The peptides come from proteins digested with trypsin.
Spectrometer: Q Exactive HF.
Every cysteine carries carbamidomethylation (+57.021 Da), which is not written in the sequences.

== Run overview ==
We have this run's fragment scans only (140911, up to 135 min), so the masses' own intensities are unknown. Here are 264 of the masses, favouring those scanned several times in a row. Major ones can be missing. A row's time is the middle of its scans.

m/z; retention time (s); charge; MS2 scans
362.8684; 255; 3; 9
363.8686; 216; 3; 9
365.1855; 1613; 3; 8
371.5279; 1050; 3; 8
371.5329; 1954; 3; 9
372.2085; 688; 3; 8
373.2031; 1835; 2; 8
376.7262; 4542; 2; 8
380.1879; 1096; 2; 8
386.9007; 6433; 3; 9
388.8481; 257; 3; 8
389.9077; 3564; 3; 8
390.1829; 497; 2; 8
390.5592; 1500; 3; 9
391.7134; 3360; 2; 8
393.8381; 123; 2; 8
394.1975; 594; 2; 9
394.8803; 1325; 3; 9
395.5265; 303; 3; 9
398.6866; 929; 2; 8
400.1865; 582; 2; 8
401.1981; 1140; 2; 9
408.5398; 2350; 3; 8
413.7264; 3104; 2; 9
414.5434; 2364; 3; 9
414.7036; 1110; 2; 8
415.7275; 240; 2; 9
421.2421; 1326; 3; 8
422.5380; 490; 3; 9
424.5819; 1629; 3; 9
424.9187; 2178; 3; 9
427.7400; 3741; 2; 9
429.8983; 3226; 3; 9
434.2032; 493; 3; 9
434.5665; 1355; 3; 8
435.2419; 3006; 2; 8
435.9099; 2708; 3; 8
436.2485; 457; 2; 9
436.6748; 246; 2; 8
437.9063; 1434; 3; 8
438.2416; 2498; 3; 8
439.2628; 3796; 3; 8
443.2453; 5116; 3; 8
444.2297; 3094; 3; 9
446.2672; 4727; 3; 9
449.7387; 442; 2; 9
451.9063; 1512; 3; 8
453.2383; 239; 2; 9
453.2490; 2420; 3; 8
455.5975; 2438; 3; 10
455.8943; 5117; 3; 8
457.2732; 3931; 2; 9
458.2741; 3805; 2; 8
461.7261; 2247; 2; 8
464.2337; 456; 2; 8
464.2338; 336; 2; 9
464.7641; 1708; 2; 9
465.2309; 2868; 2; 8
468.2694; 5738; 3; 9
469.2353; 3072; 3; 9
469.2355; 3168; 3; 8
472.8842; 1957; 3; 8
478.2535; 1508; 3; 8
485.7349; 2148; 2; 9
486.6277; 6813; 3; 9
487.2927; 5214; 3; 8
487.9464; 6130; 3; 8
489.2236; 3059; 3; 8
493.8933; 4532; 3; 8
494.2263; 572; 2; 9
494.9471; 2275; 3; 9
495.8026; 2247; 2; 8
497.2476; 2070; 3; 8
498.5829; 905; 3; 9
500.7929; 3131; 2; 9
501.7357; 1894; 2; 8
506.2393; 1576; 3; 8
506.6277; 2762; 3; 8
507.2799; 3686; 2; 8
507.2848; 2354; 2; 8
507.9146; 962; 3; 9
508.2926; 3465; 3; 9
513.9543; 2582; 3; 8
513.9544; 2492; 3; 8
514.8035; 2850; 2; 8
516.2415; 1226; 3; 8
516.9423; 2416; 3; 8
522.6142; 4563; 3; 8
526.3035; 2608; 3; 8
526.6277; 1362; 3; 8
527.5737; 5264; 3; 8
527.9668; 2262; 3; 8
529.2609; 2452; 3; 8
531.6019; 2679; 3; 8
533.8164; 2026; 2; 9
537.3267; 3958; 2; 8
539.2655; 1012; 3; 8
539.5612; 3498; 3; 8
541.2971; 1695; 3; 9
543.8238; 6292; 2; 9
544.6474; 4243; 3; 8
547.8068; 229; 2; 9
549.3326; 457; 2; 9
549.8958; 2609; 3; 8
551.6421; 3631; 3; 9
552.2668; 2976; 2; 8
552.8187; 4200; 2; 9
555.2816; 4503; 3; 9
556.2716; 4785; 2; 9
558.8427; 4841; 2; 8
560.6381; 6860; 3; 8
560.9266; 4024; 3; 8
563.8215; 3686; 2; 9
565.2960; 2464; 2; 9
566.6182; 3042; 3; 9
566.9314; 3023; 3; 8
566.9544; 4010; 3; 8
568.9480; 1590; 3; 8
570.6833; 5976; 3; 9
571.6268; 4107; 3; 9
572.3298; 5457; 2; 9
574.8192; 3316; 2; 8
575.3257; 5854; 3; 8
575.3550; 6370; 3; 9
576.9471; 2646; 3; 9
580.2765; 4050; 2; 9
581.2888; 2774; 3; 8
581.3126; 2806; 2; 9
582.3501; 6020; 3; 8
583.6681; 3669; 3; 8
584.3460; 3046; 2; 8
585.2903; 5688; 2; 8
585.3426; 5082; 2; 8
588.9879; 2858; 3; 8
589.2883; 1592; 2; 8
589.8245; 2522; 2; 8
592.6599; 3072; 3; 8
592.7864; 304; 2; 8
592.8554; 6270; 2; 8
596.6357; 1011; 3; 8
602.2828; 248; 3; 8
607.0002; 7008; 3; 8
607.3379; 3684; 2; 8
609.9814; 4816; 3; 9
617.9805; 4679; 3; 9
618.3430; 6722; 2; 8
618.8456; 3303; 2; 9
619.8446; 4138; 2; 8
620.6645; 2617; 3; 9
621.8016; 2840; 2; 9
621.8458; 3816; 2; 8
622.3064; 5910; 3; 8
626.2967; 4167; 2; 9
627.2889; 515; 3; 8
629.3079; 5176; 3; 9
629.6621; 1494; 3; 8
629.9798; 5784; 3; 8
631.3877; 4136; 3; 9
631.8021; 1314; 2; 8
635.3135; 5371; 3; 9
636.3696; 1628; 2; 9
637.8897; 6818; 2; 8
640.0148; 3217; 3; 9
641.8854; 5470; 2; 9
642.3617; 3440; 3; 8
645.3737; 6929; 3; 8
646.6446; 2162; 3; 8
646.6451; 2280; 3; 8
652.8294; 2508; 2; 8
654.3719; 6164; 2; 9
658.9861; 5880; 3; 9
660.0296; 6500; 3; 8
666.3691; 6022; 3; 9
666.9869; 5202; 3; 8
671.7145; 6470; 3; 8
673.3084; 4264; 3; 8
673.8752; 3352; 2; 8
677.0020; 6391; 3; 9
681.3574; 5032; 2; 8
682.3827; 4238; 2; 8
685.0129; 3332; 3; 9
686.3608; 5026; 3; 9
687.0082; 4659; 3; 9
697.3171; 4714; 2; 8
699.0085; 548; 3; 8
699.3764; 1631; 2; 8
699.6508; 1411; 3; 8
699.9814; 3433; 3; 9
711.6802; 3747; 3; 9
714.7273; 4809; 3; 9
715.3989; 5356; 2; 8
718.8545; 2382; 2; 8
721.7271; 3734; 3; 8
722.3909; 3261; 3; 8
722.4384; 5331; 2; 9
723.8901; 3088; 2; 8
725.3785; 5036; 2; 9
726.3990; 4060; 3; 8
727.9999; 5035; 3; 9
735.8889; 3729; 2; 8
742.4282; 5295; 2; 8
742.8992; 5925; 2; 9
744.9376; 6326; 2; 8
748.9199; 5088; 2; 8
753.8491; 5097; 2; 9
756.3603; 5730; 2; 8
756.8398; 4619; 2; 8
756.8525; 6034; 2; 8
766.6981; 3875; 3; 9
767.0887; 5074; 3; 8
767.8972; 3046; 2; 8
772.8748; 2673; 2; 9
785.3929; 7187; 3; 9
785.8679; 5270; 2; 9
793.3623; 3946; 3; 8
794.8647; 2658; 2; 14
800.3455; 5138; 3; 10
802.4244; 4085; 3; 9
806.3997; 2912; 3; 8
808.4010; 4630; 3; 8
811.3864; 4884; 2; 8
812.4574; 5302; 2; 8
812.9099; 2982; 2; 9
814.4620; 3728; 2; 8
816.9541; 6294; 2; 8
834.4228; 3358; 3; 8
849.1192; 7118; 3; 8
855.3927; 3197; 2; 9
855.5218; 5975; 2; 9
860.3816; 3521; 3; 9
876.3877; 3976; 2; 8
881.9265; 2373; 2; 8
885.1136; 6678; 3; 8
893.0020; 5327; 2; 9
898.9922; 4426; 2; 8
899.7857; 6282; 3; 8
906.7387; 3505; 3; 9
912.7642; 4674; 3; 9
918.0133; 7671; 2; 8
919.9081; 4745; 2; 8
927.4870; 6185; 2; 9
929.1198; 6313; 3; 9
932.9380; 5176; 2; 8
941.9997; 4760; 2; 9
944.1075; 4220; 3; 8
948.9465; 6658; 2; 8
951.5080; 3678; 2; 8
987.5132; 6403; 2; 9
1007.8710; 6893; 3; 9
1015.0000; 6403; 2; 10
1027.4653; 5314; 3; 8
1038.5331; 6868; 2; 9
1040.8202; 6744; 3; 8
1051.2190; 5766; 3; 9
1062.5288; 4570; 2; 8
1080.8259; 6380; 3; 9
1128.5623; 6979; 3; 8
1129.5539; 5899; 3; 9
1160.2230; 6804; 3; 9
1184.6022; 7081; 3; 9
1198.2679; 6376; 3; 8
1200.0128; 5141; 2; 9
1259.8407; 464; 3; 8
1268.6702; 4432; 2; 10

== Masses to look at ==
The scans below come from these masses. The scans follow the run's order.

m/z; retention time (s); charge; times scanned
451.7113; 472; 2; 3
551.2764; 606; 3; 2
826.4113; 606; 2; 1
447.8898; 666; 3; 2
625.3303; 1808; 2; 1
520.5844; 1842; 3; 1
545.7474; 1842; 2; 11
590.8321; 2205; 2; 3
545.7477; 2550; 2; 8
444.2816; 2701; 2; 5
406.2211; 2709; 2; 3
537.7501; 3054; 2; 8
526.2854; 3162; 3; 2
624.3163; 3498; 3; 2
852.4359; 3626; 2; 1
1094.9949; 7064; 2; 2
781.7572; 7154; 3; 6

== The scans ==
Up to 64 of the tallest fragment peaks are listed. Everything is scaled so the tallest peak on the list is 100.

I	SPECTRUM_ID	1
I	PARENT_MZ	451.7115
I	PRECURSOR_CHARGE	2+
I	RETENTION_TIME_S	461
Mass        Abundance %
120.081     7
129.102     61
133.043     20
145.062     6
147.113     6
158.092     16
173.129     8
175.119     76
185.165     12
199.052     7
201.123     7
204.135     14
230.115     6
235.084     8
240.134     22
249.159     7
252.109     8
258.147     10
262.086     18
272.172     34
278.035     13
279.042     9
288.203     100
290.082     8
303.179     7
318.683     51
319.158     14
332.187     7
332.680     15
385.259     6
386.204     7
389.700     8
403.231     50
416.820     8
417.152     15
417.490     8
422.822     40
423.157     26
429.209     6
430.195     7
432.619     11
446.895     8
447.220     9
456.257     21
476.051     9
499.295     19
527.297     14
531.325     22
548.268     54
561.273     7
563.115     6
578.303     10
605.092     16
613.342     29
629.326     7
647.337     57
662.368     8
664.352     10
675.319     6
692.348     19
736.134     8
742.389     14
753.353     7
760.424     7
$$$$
Proposed peptides:
  CENNIPR [0.99]
Peak assignments: 133.043: a1, 158.092: y1-NH3, 175.119: y1, 262.086: a2, 272.172: y2, 290.082: b2, 385.259: y3, 499.295: y4, 613.342: y5, 742.389: y6

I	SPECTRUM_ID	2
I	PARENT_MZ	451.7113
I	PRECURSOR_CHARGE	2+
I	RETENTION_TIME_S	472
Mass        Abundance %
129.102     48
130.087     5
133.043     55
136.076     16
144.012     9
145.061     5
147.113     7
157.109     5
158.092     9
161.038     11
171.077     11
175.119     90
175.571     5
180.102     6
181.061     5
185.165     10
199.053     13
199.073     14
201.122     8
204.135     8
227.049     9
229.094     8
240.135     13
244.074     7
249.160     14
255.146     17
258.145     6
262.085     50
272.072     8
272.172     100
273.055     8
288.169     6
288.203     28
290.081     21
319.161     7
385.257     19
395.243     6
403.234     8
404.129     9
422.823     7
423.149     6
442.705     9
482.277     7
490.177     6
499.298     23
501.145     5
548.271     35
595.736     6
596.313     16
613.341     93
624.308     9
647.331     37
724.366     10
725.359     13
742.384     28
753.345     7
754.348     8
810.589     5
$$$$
The same precursor as scan 1 and at about the same time. Shared peaks include that scan's b2, y1, y2, y3, y4, y5 and y6.
Proposed peptides:
  CENNIPR [0.99]
Peak assignments: 133.043: a1, 157.109: y1-H2O, 158.092: y1-NH3, 175.119: y1, 229.094: int. NN, 255.146: y2-NH3, 262.085: a2, 272.072: b2-H2O, 272.172: y2, 290.081: b2, 385.257: y3, 442.705: prec-H2O^2+, 482.277: y4-NH3, 499.298: y4, 501.145: b4-NH3, 596.313: y5-NH3, 613.341: y5, 724.366: y6-H2O, 725.359: y6-NH3, 742.384: y6

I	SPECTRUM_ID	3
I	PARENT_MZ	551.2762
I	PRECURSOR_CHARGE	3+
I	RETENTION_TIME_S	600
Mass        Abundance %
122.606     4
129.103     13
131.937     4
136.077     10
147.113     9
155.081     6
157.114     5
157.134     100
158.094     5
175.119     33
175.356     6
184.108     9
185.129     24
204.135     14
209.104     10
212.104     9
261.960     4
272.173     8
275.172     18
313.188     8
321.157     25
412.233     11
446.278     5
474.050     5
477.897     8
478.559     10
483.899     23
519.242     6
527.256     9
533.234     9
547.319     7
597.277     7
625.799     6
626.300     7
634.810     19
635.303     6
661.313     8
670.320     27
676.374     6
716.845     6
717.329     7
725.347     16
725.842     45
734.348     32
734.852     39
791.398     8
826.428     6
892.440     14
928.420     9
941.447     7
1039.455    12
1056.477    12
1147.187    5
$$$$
Proposed peptides:
  AIQAGNGIRDEDHAGK [0.99]
Peak assignments: 129.103: y1-H2O, 147.113: y1, 157.134: a2, 185.129: b2, 204.135: y2, 209.104: int. HA, 275.172: y3, 313.188: b3, 412.233: y4, 527.256: y5, 597.277: y11-H2O^2+, 625.799: y12-H2O^2+, 626.300: y12-NH3^2+, 634.810: y12^2+, 661.313: y13-H2O^2+, 670.320: y13^2+, 725.347: y14-H2O^2+, 725.842: y14-NH3^2+, 734.348: y14^2+, 734.852: y14^2+ isotope

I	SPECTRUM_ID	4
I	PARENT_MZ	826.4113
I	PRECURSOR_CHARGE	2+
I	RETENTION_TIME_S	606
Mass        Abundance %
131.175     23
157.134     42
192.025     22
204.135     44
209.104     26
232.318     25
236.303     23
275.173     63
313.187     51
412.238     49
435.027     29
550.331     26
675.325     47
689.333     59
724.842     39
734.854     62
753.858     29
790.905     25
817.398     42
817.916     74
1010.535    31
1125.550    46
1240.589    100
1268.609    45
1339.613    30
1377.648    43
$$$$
The same neutral mass as scan 3, in a different charge state and at about the same time. The peaks in common include that scan's b3, y2, y3 and y4.
Proposed peptides:
  AIQAGNGIRDEDHAGK [0.90]
Peak assignments: 157.134: a2, 204.135: y2, 209.104: int. HA, 275.173: y3, 313.187: b3, 412.238: y4, 689.333: b13^2+, 724.842: b14^2+, 790.905: y15^2+, 817.398: prec-H2O^2+, 1125.550: b11, 1240.589: b12, 1268.609: y12, 1339.613: y13, 1377.648: b13

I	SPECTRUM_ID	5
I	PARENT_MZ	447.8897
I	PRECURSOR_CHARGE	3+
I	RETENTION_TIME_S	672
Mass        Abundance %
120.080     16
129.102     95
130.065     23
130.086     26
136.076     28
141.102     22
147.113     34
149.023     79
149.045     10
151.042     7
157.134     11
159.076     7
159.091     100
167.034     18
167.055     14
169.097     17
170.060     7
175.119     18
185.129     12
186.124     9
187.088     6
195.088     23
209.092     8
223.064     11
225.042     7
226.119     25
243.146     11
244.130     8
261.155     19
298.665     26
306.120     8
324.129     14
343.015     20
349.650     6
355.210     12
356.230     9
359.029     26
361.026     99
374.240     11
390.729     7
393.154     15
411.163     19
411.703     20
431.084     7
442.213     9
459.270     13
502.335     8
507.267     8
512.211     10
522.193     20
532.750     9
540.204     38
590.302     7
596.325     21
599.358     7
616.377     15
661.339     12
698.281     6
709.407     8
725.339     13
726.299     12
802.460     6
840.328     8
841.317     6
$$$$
Proposed peptides:
  HGESEWNKLNK [0.99]
Peak assignments: 129.102: y1-H2O, 130.086: y1-NH3, 147.113: y1, 159.091: imm. W, 195.088: b2, 243.146: y2-H2O, 244.130: y2-NH3, 261.155: y2, 306.120: b3-H2O, 324.129: b3, 356.230: y3-H2O, 374.240: y3, 393.154: b4-H2O, 411.163: b4, 442.213: prec-NH3^3+, 502.335: y4, 512.211: a5, 522.193: b5-H2O, 540.204: b5, 616.377: y5, 802.460: y6, 840.328: b7

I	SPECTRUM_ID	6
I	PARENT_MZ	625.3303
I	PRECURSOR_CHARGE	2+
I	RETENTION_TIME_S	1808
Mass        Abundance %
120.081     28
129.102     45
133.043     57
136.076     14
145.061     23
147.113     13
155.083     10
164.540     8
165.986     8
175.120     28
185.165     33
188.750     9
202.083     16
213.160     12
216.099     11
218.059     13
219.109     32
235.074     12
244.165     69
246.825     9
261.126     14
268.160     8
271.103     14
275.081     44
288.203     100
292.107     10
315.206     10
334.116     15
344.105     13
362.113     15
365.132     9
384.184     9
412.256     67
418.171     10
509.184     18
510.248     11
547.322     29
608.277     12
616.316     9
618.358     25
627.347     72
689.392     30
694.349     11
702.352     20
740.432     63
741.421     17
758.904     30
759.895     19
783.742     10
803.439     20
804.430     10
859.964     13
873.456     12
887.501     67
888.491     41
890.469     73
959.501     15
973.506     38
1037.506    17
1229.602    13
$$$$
Proposed peptides:
  VLM[Oxidation]SNAATSALR [0.99]
Peak assignments: 175.120: y1, 185.165: a2, 213.160: b2, 288.203: y2, 510.248: y10-H2O^2+, 547.322: y5, 618.358: y6, 689.392: y7, 803.439: y8, 890.469: y9, 973.506: y10-CH4SO, 1037.506: y10

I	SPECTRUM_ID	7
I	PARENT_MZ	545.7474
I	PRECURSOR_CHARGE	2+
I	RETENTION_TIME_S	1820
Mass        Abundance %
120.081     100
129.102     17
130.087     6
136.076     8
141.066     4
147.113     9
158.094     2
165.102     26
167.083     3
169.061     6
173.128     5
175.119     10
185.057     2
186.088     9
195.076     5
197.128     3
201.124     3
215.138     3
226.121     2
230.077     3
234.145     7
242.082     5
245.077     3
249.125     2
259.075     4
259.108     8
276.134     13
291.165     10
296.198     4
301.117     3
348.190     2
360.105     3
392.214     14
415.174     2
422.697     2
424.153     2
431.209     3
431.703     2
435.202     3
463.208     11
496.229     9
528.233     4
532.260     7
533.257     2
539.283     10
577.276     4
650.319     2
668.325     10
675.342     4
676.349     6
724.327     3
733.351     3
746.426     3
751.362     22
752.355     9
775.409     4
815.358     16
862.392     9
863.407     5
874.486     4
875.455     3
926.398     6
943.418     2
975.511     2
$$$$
Proposed peptides:
  FQM[Oxidation]EFTGSK [0.99]
Peak assignments: 120.081: imm. F, 129.102: y1-H2O, 130.087: y1-NH3, 147.113: y1, 234.145: y2, 249.125: int. FT, 259.108: b2-NH3, 276.134: b2, 291.165: y3, 392.214: y4, 424.153: int. M[Oxidation]EF, 463.208: y8-H2O^2+, 539.283: y5, 650.319: y6-H2O, 668.325: y6, 751.362: y7-CH4SO, 815.358: y7, 926.398: y8-NH3, 943.418: y8

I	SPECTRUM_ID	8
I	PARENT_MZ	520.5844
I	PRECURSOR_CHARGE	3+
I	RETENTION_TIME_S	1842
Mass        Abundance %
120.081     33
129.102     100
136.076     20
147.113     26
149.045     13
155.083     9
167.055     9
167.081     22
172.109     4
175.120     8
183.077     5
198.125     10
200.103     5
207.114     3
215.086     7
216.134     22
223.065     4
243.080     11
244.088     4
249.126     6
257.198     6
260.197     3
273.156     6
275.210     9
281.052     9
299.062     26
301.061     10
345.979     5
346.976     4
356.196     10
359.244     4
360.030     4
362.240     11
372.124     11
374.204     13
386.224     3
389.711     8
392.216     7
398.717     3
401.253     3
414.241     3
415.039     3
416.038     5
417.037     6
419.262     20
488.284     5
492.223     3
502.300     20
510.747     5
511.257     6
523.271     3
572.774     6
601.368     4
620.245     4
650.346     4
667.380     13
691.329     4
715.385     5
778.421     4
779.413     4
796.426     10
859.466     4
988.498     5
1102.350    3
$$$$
Proposed peptides: unidentified

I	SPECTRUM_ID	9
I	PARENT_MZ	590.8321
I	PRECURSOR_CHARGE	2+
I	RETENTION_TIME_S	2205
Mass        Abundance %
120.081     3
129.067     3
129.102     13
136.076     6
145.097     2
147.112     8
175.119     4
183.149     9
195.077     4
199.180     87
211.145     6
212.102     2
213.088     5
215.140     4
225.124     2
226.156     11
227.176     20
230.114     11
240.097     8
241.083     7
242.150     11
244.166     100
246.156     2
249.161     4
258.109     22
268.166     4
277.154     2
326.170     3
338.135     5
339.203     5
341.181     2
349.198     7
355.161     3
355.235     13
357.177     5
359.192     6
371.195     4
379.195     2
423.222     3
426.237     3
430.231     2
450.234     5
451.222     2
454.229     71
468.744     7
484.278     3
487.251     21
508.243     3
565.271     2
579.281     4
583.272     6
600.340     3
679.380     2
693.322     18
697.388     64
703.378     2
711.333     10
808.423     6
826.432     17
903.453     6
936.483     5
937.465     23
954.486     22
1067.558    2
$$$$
Proposed peptides:
  LIQEPIGADPK [0.99]
Peak assignments: 129.067: int. GA, 129.102: y1-H2O, 147.112: y1, 183.149: int. PI-CO, 199.180: a2, 211.145: int. PI, 213.088: int. DP, 226.156: y2-H2O, 227.176: b2, 230.114: int. QE-CO, 240.097: int. QE-H2O, 242.150: int. IQ, 244.166: y2, 258.109: int. QE, 268.166: int. PIG, 339.203: int. PIGA, 341.181: y3-H2O, 349.198: y7^2+, 355.161: int. QEP, 355.235: b3, 357.177: int. IGAD, 359.192: y3, 371.195: int. IQE, 430.231: y4, 454.229: int. PIGAD, 468.744: y9-H2O^2+, 484.278: b4, 487.251: y5, 600.340: y6, 679.380: y7-H2O, 697.388: y7, 808.423: y8-H2O, 826.432: y8, 936.483: y9-H2O, 937.465: y9-NH3, 954.486: y9

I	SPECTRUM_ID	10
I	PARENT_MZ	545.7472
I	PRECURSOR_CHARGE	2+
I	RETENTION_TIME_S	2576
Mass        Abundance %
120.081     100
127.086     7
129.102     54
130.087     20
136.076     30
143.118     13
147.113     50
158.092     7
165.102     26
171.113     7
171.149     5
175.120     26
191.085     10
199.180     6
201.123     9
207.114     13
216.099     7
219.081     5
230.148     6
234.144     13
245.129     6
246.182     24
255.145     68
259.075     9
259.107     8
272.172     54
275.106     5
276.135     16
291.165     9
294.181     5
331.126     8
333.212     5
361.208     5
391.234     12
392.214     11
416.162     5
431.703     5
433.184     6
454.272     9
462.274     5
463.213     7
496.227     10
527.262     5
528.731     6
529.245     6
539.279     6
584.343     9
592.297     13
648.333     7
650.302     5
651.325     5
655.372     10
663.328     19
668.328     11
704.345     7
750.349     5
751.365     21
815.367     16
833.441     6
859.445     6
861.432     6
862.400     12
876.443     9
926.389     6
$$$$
The same precursor as scan 7, but 13 min later. Shared peaks include scan 7's b2, y1, y2, y3, y4, y5, y6 and y7.
Proposed peptides:
  FQM[Oxidation]EFTGSK [0.99]
Peak assignments: 120.081: imm. F, 129.102: y1-H2O, 130.087: y1-NH3, 147.113: y1, 234.144: y2, 259.107: b2-NH3, 276.135: b2, 291.165: y3, 392.214: y4, 463.213: y8-H2O^2+, 539.279: y5, 668.328: y6, 751.365: y7-CH4SO, 815.367: y7
Likely interfering peptide: KADIGVAM[Oxidation]GIAGSDVSK (3+), giving 333.212: y3, 584.343: b6, 592.297: y6, 663.328: y7, 833.441: y9

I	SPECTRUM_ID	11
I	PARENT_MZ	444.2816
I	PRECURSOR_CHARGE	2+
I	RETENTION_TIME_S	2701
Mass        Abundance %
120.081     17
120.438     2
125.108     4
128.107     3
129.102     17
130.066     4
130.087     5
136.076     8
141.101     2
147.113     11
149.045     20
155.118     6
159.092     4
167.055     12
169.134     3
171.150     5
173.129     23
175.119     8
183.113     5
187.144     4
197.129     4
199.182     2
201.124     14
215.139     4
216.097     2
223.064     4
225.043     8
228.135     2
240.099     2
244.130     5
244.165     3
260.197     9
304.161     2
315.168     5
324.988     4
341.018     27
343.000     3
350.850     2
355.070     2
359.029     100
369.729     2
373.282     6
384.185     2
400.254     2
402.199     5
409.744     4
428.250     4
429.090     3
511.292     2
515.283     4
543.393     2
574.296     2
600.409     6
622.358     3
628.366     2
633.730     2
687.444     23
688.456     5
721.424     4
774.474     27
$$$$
Proposed peptides:
  LSSGVALLK [0.95]
Peak assignments: 129.102: y1-H2O, 130.087: y1-NH3, 147.113: y1, 173.129: a2, 183.113: b2-H2O, 201.124: b2, 228.135: int. GVA, 244.130: int. SGV, 260.197: y2, 315.168: int. SGVA, 373.282: y3, 515.283: b6, 543.393: y5, 600.409: y6, 628.366: b7, 687.444: y7, 774.474: y8

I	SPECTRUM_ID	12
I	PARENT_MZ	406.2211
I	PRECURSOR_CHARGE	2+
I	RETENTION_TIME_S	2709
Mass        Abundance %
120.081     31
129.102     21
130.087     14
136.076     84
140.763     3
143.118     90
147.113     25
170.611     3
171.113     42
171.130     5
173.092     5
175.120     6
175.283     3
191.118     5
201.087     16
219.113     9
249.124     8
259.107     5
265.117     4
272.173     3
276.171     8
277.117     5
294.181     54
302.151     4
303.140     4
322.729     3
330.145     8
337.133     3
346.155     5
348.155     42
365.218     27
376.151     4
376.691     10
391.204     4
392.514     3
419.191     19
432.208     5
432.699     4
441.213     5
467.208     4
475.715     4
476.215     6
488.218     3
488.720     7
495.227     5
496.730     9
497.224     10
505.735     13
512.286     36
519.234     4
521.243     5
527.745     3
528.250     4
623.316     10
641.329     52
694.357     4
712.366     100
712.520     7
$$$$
Proposed peptides:
  VAEFAFK [0.99]
Peak assignments: 120.081: imm. F, 129.102: y1-H2O, 130.087: y1-NH3, 143.118: a2, 147.113: y1, 171.113: b2, 173.092: int. AE-CO, 191.118: int. FA-CO, 201.087: int. AE, 219.113: int. FA, 249.124: int. EF-CO, 259.107: int. EF-H2O, 276.171: y2-H2O, 277.117: int. EF, 294.181: y2, 330.145: int. AEF-H2O, 348.155: int. AEF, 365.218: y3, 419.191: int. AEFA, 495.227: int. EFAF, 512.286: y4, 623.316: y5-H2O, 641.329: y5, 694.357: y6-H2O, 712.366: y6

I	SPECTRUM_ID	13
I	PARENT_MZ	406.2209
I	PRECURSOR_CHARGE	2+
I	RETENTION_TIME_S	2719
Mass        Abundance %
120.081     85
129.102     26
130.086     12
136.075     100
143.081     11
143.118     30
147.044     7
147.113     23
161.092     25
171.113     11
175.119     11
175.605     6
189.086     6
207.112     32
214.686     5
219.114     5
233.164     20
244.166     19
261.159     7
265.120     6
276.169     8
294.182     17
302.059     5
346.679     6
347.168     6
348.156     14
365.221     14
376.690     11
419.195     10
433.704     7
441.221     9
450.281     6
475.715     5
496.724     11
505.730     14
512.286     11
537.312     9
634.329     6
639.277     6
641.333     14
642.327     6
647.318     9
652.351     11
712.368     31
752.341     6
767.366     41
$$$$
The same precursor as scan 12 and at about the same time. Recurring here: scan 12's b2, y1, y2, y3, y4, y5 and y6.
Proposed peptides:
  VAEFAFK [0.99]
Peak assignments: 120.081: imm. F, 129.102: y1-H2O, 130.086: y1-NH3, 143.118: a2, 147.113: y1, 171.113: b2, 276.169: y2-H2O, 294.182: y2, 348.156: int. AEF, 365.221: y3, 419.195: int. AEFA, 512.286: y4, 641.333: y5, 647.318: b6-H2O, 712.368: y6

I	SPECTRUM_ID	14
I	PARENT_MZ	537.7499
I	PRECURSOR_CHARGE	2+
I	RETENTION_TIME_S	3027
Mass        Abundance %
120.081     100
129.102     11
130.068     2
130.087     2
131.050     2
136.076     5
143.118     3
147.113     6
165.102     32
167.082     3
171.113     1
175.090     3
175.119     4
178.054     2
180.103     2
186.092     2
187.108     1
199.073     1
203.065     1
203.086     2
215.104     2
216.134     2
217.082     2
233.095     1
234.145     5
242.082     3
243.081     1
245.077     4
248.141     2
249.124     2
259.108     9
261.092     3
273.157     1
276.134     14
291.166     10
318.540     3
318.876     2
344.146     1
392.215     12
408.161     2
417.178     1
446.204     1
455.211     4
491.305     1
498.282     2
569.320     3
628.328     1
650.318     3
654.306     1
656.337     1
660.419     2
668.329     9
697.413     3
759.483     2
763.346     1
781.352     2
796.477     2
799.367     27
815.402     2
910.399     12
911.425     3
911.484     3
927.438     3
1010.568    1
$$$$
Relative to scan 10, the neutral mass is about 15.99 Da lighter. Recurring here: scan 10's b2, y1, y2, y3, y4 and y6. Moved by the same mass: that scan's y7 to 799.367.
Proposed peptides:
  FQMEFTGSK [0.99]
Peak assignments: 120.081: imm. F, 129.102: y1-H2O, 130.087: y1-NH3, 147.113: y1, 216.134: y2-H2O, 233.095: int. ME-CO, 234.145: y2, 243.081: int. ME-H2O, 248.141: a2, 249.124: int. FT, 259.108: b2-NH3, 261.092: int. ME, 273.157: y3-H2O, 276.134: b2, 291.166: y3, 392.215: y4, 408.161: int. MEF, 455.211: y8-H2O^2+, 650.318: y6-H2O, 668.329: y6, 781.352: y7-H2O, 799.367: y7, 910.399: y8-NH3

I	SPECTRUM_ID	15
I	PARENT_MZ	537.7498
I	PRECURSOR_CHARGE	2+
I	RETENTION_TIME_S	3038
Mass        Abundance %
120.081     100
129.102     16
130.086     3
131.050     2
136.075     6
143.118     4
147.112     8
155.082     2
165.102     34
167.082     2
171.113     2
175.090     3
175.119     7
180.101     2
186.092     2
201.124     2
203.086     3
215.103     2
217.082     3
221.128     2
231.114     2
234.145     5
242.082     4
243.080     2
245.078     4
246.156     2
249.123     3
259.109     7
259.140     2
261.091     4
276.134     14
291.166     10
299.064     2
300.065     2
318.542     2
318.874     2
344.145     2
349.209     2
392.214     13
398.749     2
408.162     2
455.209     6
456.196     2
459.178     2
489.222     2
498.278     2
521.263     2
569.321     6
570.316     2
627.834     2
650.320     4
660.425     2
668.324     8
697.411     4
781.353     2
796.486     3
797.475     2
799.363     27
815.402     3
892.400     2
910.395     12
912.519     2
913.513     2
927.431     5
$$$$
The same precursor as scan 14 and at about the same time. Shared peaks include scan 14's b2, y1, y2, y3, y4, y6 and y7.
Proposed peptides:
  FQMEFTGSK [0.99]
Peak assignments: 120.081: imm. F, 129.102: y1-H2O, 130.086: y1-NH3, 147.112: y1, 221.128: int. FT-CO, 231.114: int. FT-H2O, 234.145: y2, 243.080: int. ME-H2O, 249.123: int. FT, 259.109: b2-NH3, 261.091: int. ME, 276.134: b2, 291.166: y3, 392.214: y4, 455.209: y8-H2O^2+, 650.320: y6-H2O, 668.324: y6, 781.353: y7-H2O, 799.363: y7, 910.395: y8-NH3, 927.431: y8

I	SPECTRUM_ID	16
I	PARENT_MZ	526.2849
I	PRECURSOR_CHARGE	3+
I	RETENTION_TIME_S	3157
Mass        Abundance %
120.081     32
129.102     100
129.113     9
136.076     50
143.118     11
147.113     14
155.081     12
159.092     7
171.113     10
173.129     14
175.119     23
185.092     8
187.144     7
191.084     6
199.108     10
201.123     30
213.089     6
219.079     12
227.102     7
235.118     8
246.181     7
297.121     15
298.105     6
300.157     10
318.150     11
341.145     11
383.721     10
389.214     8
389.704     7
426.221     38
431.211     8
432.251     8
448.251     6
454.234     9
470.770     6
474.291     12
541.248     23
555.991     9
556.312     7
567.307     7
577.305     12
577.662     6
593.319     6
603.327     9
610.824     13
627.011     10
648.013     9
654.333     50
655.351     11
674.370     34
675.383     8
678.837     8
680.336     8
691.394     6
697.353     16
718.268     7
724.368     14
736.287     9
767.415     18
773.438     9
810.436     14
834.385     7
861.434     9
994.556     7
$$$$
Proposed peptides:
  DLKPENLLLDHNR [0.99]
Peak assignments: 129.113: imm. R, 175.119: y1, 201.123: a2, 341.145: int. PEN, 426.221: y3, 454.234: int. PENL, 541.248: y4, 610.824: y10^2+, 654.333: y5, 697.353: b6, 767.415: y6, 810.436: b7

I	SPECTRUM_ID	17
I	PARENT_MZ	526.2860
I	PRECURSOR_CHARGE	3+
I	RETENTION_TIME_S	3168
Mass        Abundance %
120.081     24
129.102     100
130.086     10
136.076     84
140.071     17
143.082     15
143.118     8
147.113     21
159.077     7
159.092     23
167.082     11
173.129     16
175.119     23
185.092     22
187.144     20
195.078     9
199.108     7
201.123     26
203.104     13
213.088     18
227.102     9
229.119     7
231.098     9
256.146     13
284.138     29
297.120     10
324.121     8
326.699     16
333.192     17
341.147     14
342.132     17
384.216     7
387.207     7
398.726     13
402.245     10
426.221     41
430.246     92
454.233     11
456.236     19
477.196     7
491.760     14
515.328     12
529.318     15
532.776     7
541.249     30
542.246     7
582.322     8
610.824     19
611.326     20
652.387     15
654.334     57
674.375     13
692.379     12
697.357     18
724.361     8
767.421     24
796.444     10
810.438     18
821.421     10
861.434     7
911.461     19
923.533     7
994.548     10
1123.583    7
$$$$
Same precursor as scan 16 and at about the same time. Recurring here: that scan's b6, b7, y1, y3, y4, y5, y6 and y10^2+.
Proposed peptides:
  DLKPENLLLDHNR [0.99]
Peak assignments: 175.119: y1, 201.123: a2, 229.119: b2, 341.147: int. PEN, 384.216: y6^2+, 426.221: y3, 454.233: int. PENL, 541.249: y4, 610.824: y10^2+, 611.326: y10^2+ isotope, 654.334: y5, 697.357: b6, 767.421: y6, 810.438: b7, 923.533: b8, 994.548: y8, 1123.583: y9

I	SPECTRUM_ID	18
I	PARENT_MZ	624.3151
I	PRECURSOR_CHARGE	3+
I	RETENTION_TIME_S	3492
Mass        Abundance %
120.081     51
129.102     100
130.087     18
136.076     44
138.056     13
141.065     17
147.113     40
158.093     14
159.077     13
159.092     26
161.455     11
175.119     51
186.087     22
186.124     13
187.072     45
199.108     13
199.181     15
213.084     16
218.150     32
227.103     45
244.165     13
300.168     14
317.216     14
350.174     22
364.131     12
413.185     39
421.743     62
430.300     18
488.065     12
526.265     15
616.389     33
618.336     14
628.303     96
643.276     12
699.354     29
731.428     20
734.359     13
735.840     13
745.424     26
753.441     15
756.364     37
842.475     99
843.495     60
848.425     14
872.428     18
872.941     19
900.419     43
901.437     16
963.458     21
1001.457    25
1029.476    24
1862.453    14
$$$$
Proposed peptides:
  RGEGIDAGSGEPEWIVAK [0.99]
Peak assignments: 129.102: y1-H2O, 130.087: y1-NH3, 147.113: y1, 159.077: int. GE-CO, 159.092: imm. W, 187.072: int. GE, 199.108: int. EP-CO, 218.150: y2, 227.103: int. EP, 300.168: int. WI, 317.216: y3, 350.174: b7^2+, 413.185: int. PEW, 421.743: y7^2+, 430.300: y4, 526.265: int. PEWI, 616.389: y5, 628.303: b6, 699.354: b7, 745.424: y6, 756.364: b8, 842.475: y7, 872.428: a10, 900.419: b10, 1029.476: b11

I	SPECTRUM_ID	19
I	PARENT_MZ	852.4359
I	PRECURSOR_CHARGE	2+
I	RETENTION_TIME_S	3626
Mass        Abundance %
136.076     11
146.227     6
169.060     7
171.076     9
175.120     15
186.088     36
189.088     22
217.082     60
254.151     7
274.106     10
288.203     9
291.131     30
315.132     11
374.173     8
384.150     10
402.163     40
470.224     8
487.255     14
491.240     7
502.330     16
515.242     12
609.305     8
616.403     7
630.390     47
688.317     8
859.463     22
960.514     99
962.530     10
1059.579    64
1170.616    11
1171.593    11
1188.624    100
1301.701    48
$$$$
Proposed peptides:
  SEGEIEVTNDGATILR [0.90]
Peak assignments: 175.120: y1, 189.088: a2, 217.082: b2, 274.106: b3, 288.203: y2, 502.330: y4, 630.390: y6, 859.463: y8, 960.514: y9, 1059.579: y10, 1170.616: y11-H2O, 1171.593: y11-NH3, 1188.624: y11, 1301.701: y12

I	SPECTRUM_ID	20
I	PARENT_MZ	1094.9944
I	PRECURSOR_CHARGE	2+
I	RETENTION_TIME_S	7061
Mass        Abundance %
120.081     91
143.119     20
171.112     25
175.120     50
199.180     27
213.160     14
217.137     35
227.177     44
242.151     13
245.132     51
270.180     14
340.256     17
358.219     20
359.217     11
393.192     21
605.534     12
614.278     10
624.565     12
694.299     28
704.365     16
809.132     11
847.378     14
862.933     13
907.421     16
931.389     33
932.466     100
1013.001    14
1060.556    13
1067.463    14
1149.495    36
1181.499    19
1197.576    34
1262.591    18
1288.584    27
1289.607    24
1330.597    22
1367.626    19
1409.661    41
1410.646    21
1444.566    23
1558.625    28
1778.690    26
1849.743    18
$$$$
Proposed peptides:
  LLLAGYDDFNCNVWDSMR [0.99]
Peak assignments: 120.081: imm. F, 175.120: y1, 199.180: a2, 227.177: b2, 242.151: int. LAG, 340.256: b3, 393.192: y3, 694.299: y5, 907.421: y7, 1067.463: y8, 1181.499: y9, 1558.625: y12, 1778.690: y14, 1849.743: y15

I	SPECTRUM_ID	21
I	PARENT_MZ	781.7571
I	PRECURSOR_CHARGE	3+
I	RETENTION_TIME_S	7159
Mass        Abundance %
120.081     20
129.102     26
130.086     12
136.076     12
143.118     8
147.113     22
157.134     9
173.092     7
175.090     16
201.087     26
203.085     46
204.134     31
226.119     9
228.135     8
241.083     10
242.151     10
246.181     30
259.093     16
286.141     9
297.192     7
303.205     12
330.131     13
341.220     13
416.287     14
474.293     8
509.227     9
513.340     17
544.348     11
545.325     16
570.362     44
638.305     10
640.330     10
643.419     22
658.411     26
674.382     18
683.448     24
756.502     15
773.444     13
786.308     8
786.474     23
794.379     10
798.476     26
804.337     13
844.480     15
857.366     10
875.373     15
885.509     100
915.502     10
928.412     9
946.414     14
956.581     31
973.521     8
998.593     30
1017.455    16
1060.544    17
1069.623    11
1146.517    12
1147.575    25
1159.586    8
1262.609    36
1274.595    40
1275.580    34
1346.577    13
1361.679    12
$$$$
Proposed peptides:
  FRQILQEEDDLAEIVQLVGK [0.99]
Peak assignments: 120.081: imm. F, 129.102: y1-H2O, 130.086: y1-NH3, 147.113: y1, 204.134: y2, 303.205: y3, 341.220: int. IVQ, 416.287: y4, 544.348: y5, 545.325: b4, 643.419: y6, 658.411: b5, 756.502: y7, 786.474: b6, 794.379: b13^2+, 915.502: b7, 956.581: y9, 1159.586: b9, 1274.595: b10

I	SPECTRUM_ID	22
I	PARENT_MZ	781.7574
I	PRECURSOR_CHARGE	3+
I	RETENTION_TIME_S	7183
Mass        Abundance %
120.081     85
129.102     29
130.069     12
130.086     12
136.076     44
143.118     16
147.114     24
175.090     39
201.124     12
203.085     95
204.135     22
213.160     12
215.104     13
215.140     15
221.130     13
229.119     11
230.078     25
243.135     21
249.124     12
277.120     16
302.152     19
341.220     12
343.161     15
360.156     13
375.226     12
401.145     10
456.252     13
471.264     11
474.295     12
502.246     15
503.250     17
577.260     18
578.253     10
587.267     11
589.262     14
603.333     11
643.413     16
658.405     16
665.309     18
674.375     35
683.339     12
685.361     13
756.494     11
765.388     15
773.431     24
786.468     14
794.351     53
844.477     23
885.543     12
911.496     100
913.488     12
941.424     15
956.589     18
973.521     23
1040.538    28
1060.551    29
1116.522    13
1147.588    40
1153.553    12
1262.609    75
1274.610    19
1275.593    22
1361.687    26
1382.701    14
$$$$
Same precursor as scan 21 and at about the same time. Recurring here: scan 21's b5, b6, b10, y1, y2, y6, y7 and y9.
Proposed peptides:
  FRQILQEEDDLAEIVQLVGK [0.90]
Peak assignments: 120.081: imm. F, 129.102: y1-H2O, 130.086: y1-NH3, 147.114: y1, 204.135: y2, 643.413: y6, 658.405: b5, 756.494: y7, 786.468: b6, 885.543: y8, 956.589: y9, 1274.610: b10

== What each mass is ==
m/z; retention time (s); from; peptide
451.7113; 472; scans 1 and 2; CENNIPR
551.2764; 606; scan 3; AIQAGNGIRDEDHAGK
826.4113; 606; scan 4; AIQAGNGIRDEDHAGK
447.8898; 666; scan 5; HGESEWNKLNK
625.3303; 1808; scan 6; VLM[Oxidation]SNAATSALR
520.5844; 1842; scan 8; no label
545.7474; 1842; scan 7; FQM[Oxidation]EFTGSK
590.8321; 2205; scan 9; LIQEPIGADPK
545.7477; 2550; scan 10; FQM[Oxidation]EFTGSK
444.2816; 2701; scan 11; LSSGVALLK
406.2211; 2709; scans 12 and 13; VAEFAFK
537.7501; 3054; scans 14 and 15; FQMEFTGSK
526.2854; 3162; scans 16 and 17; DLKPENLLLDHNR
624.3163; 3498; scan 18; RGEGIDAGSGEPEWIVAK
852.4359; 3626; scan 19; SEGEIEVTNDGATILR
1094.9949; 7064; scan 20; LLLAGYDDFNCNVWDSMR
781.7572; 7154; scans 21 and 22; FRQILQEEDDLAEIVQLVGK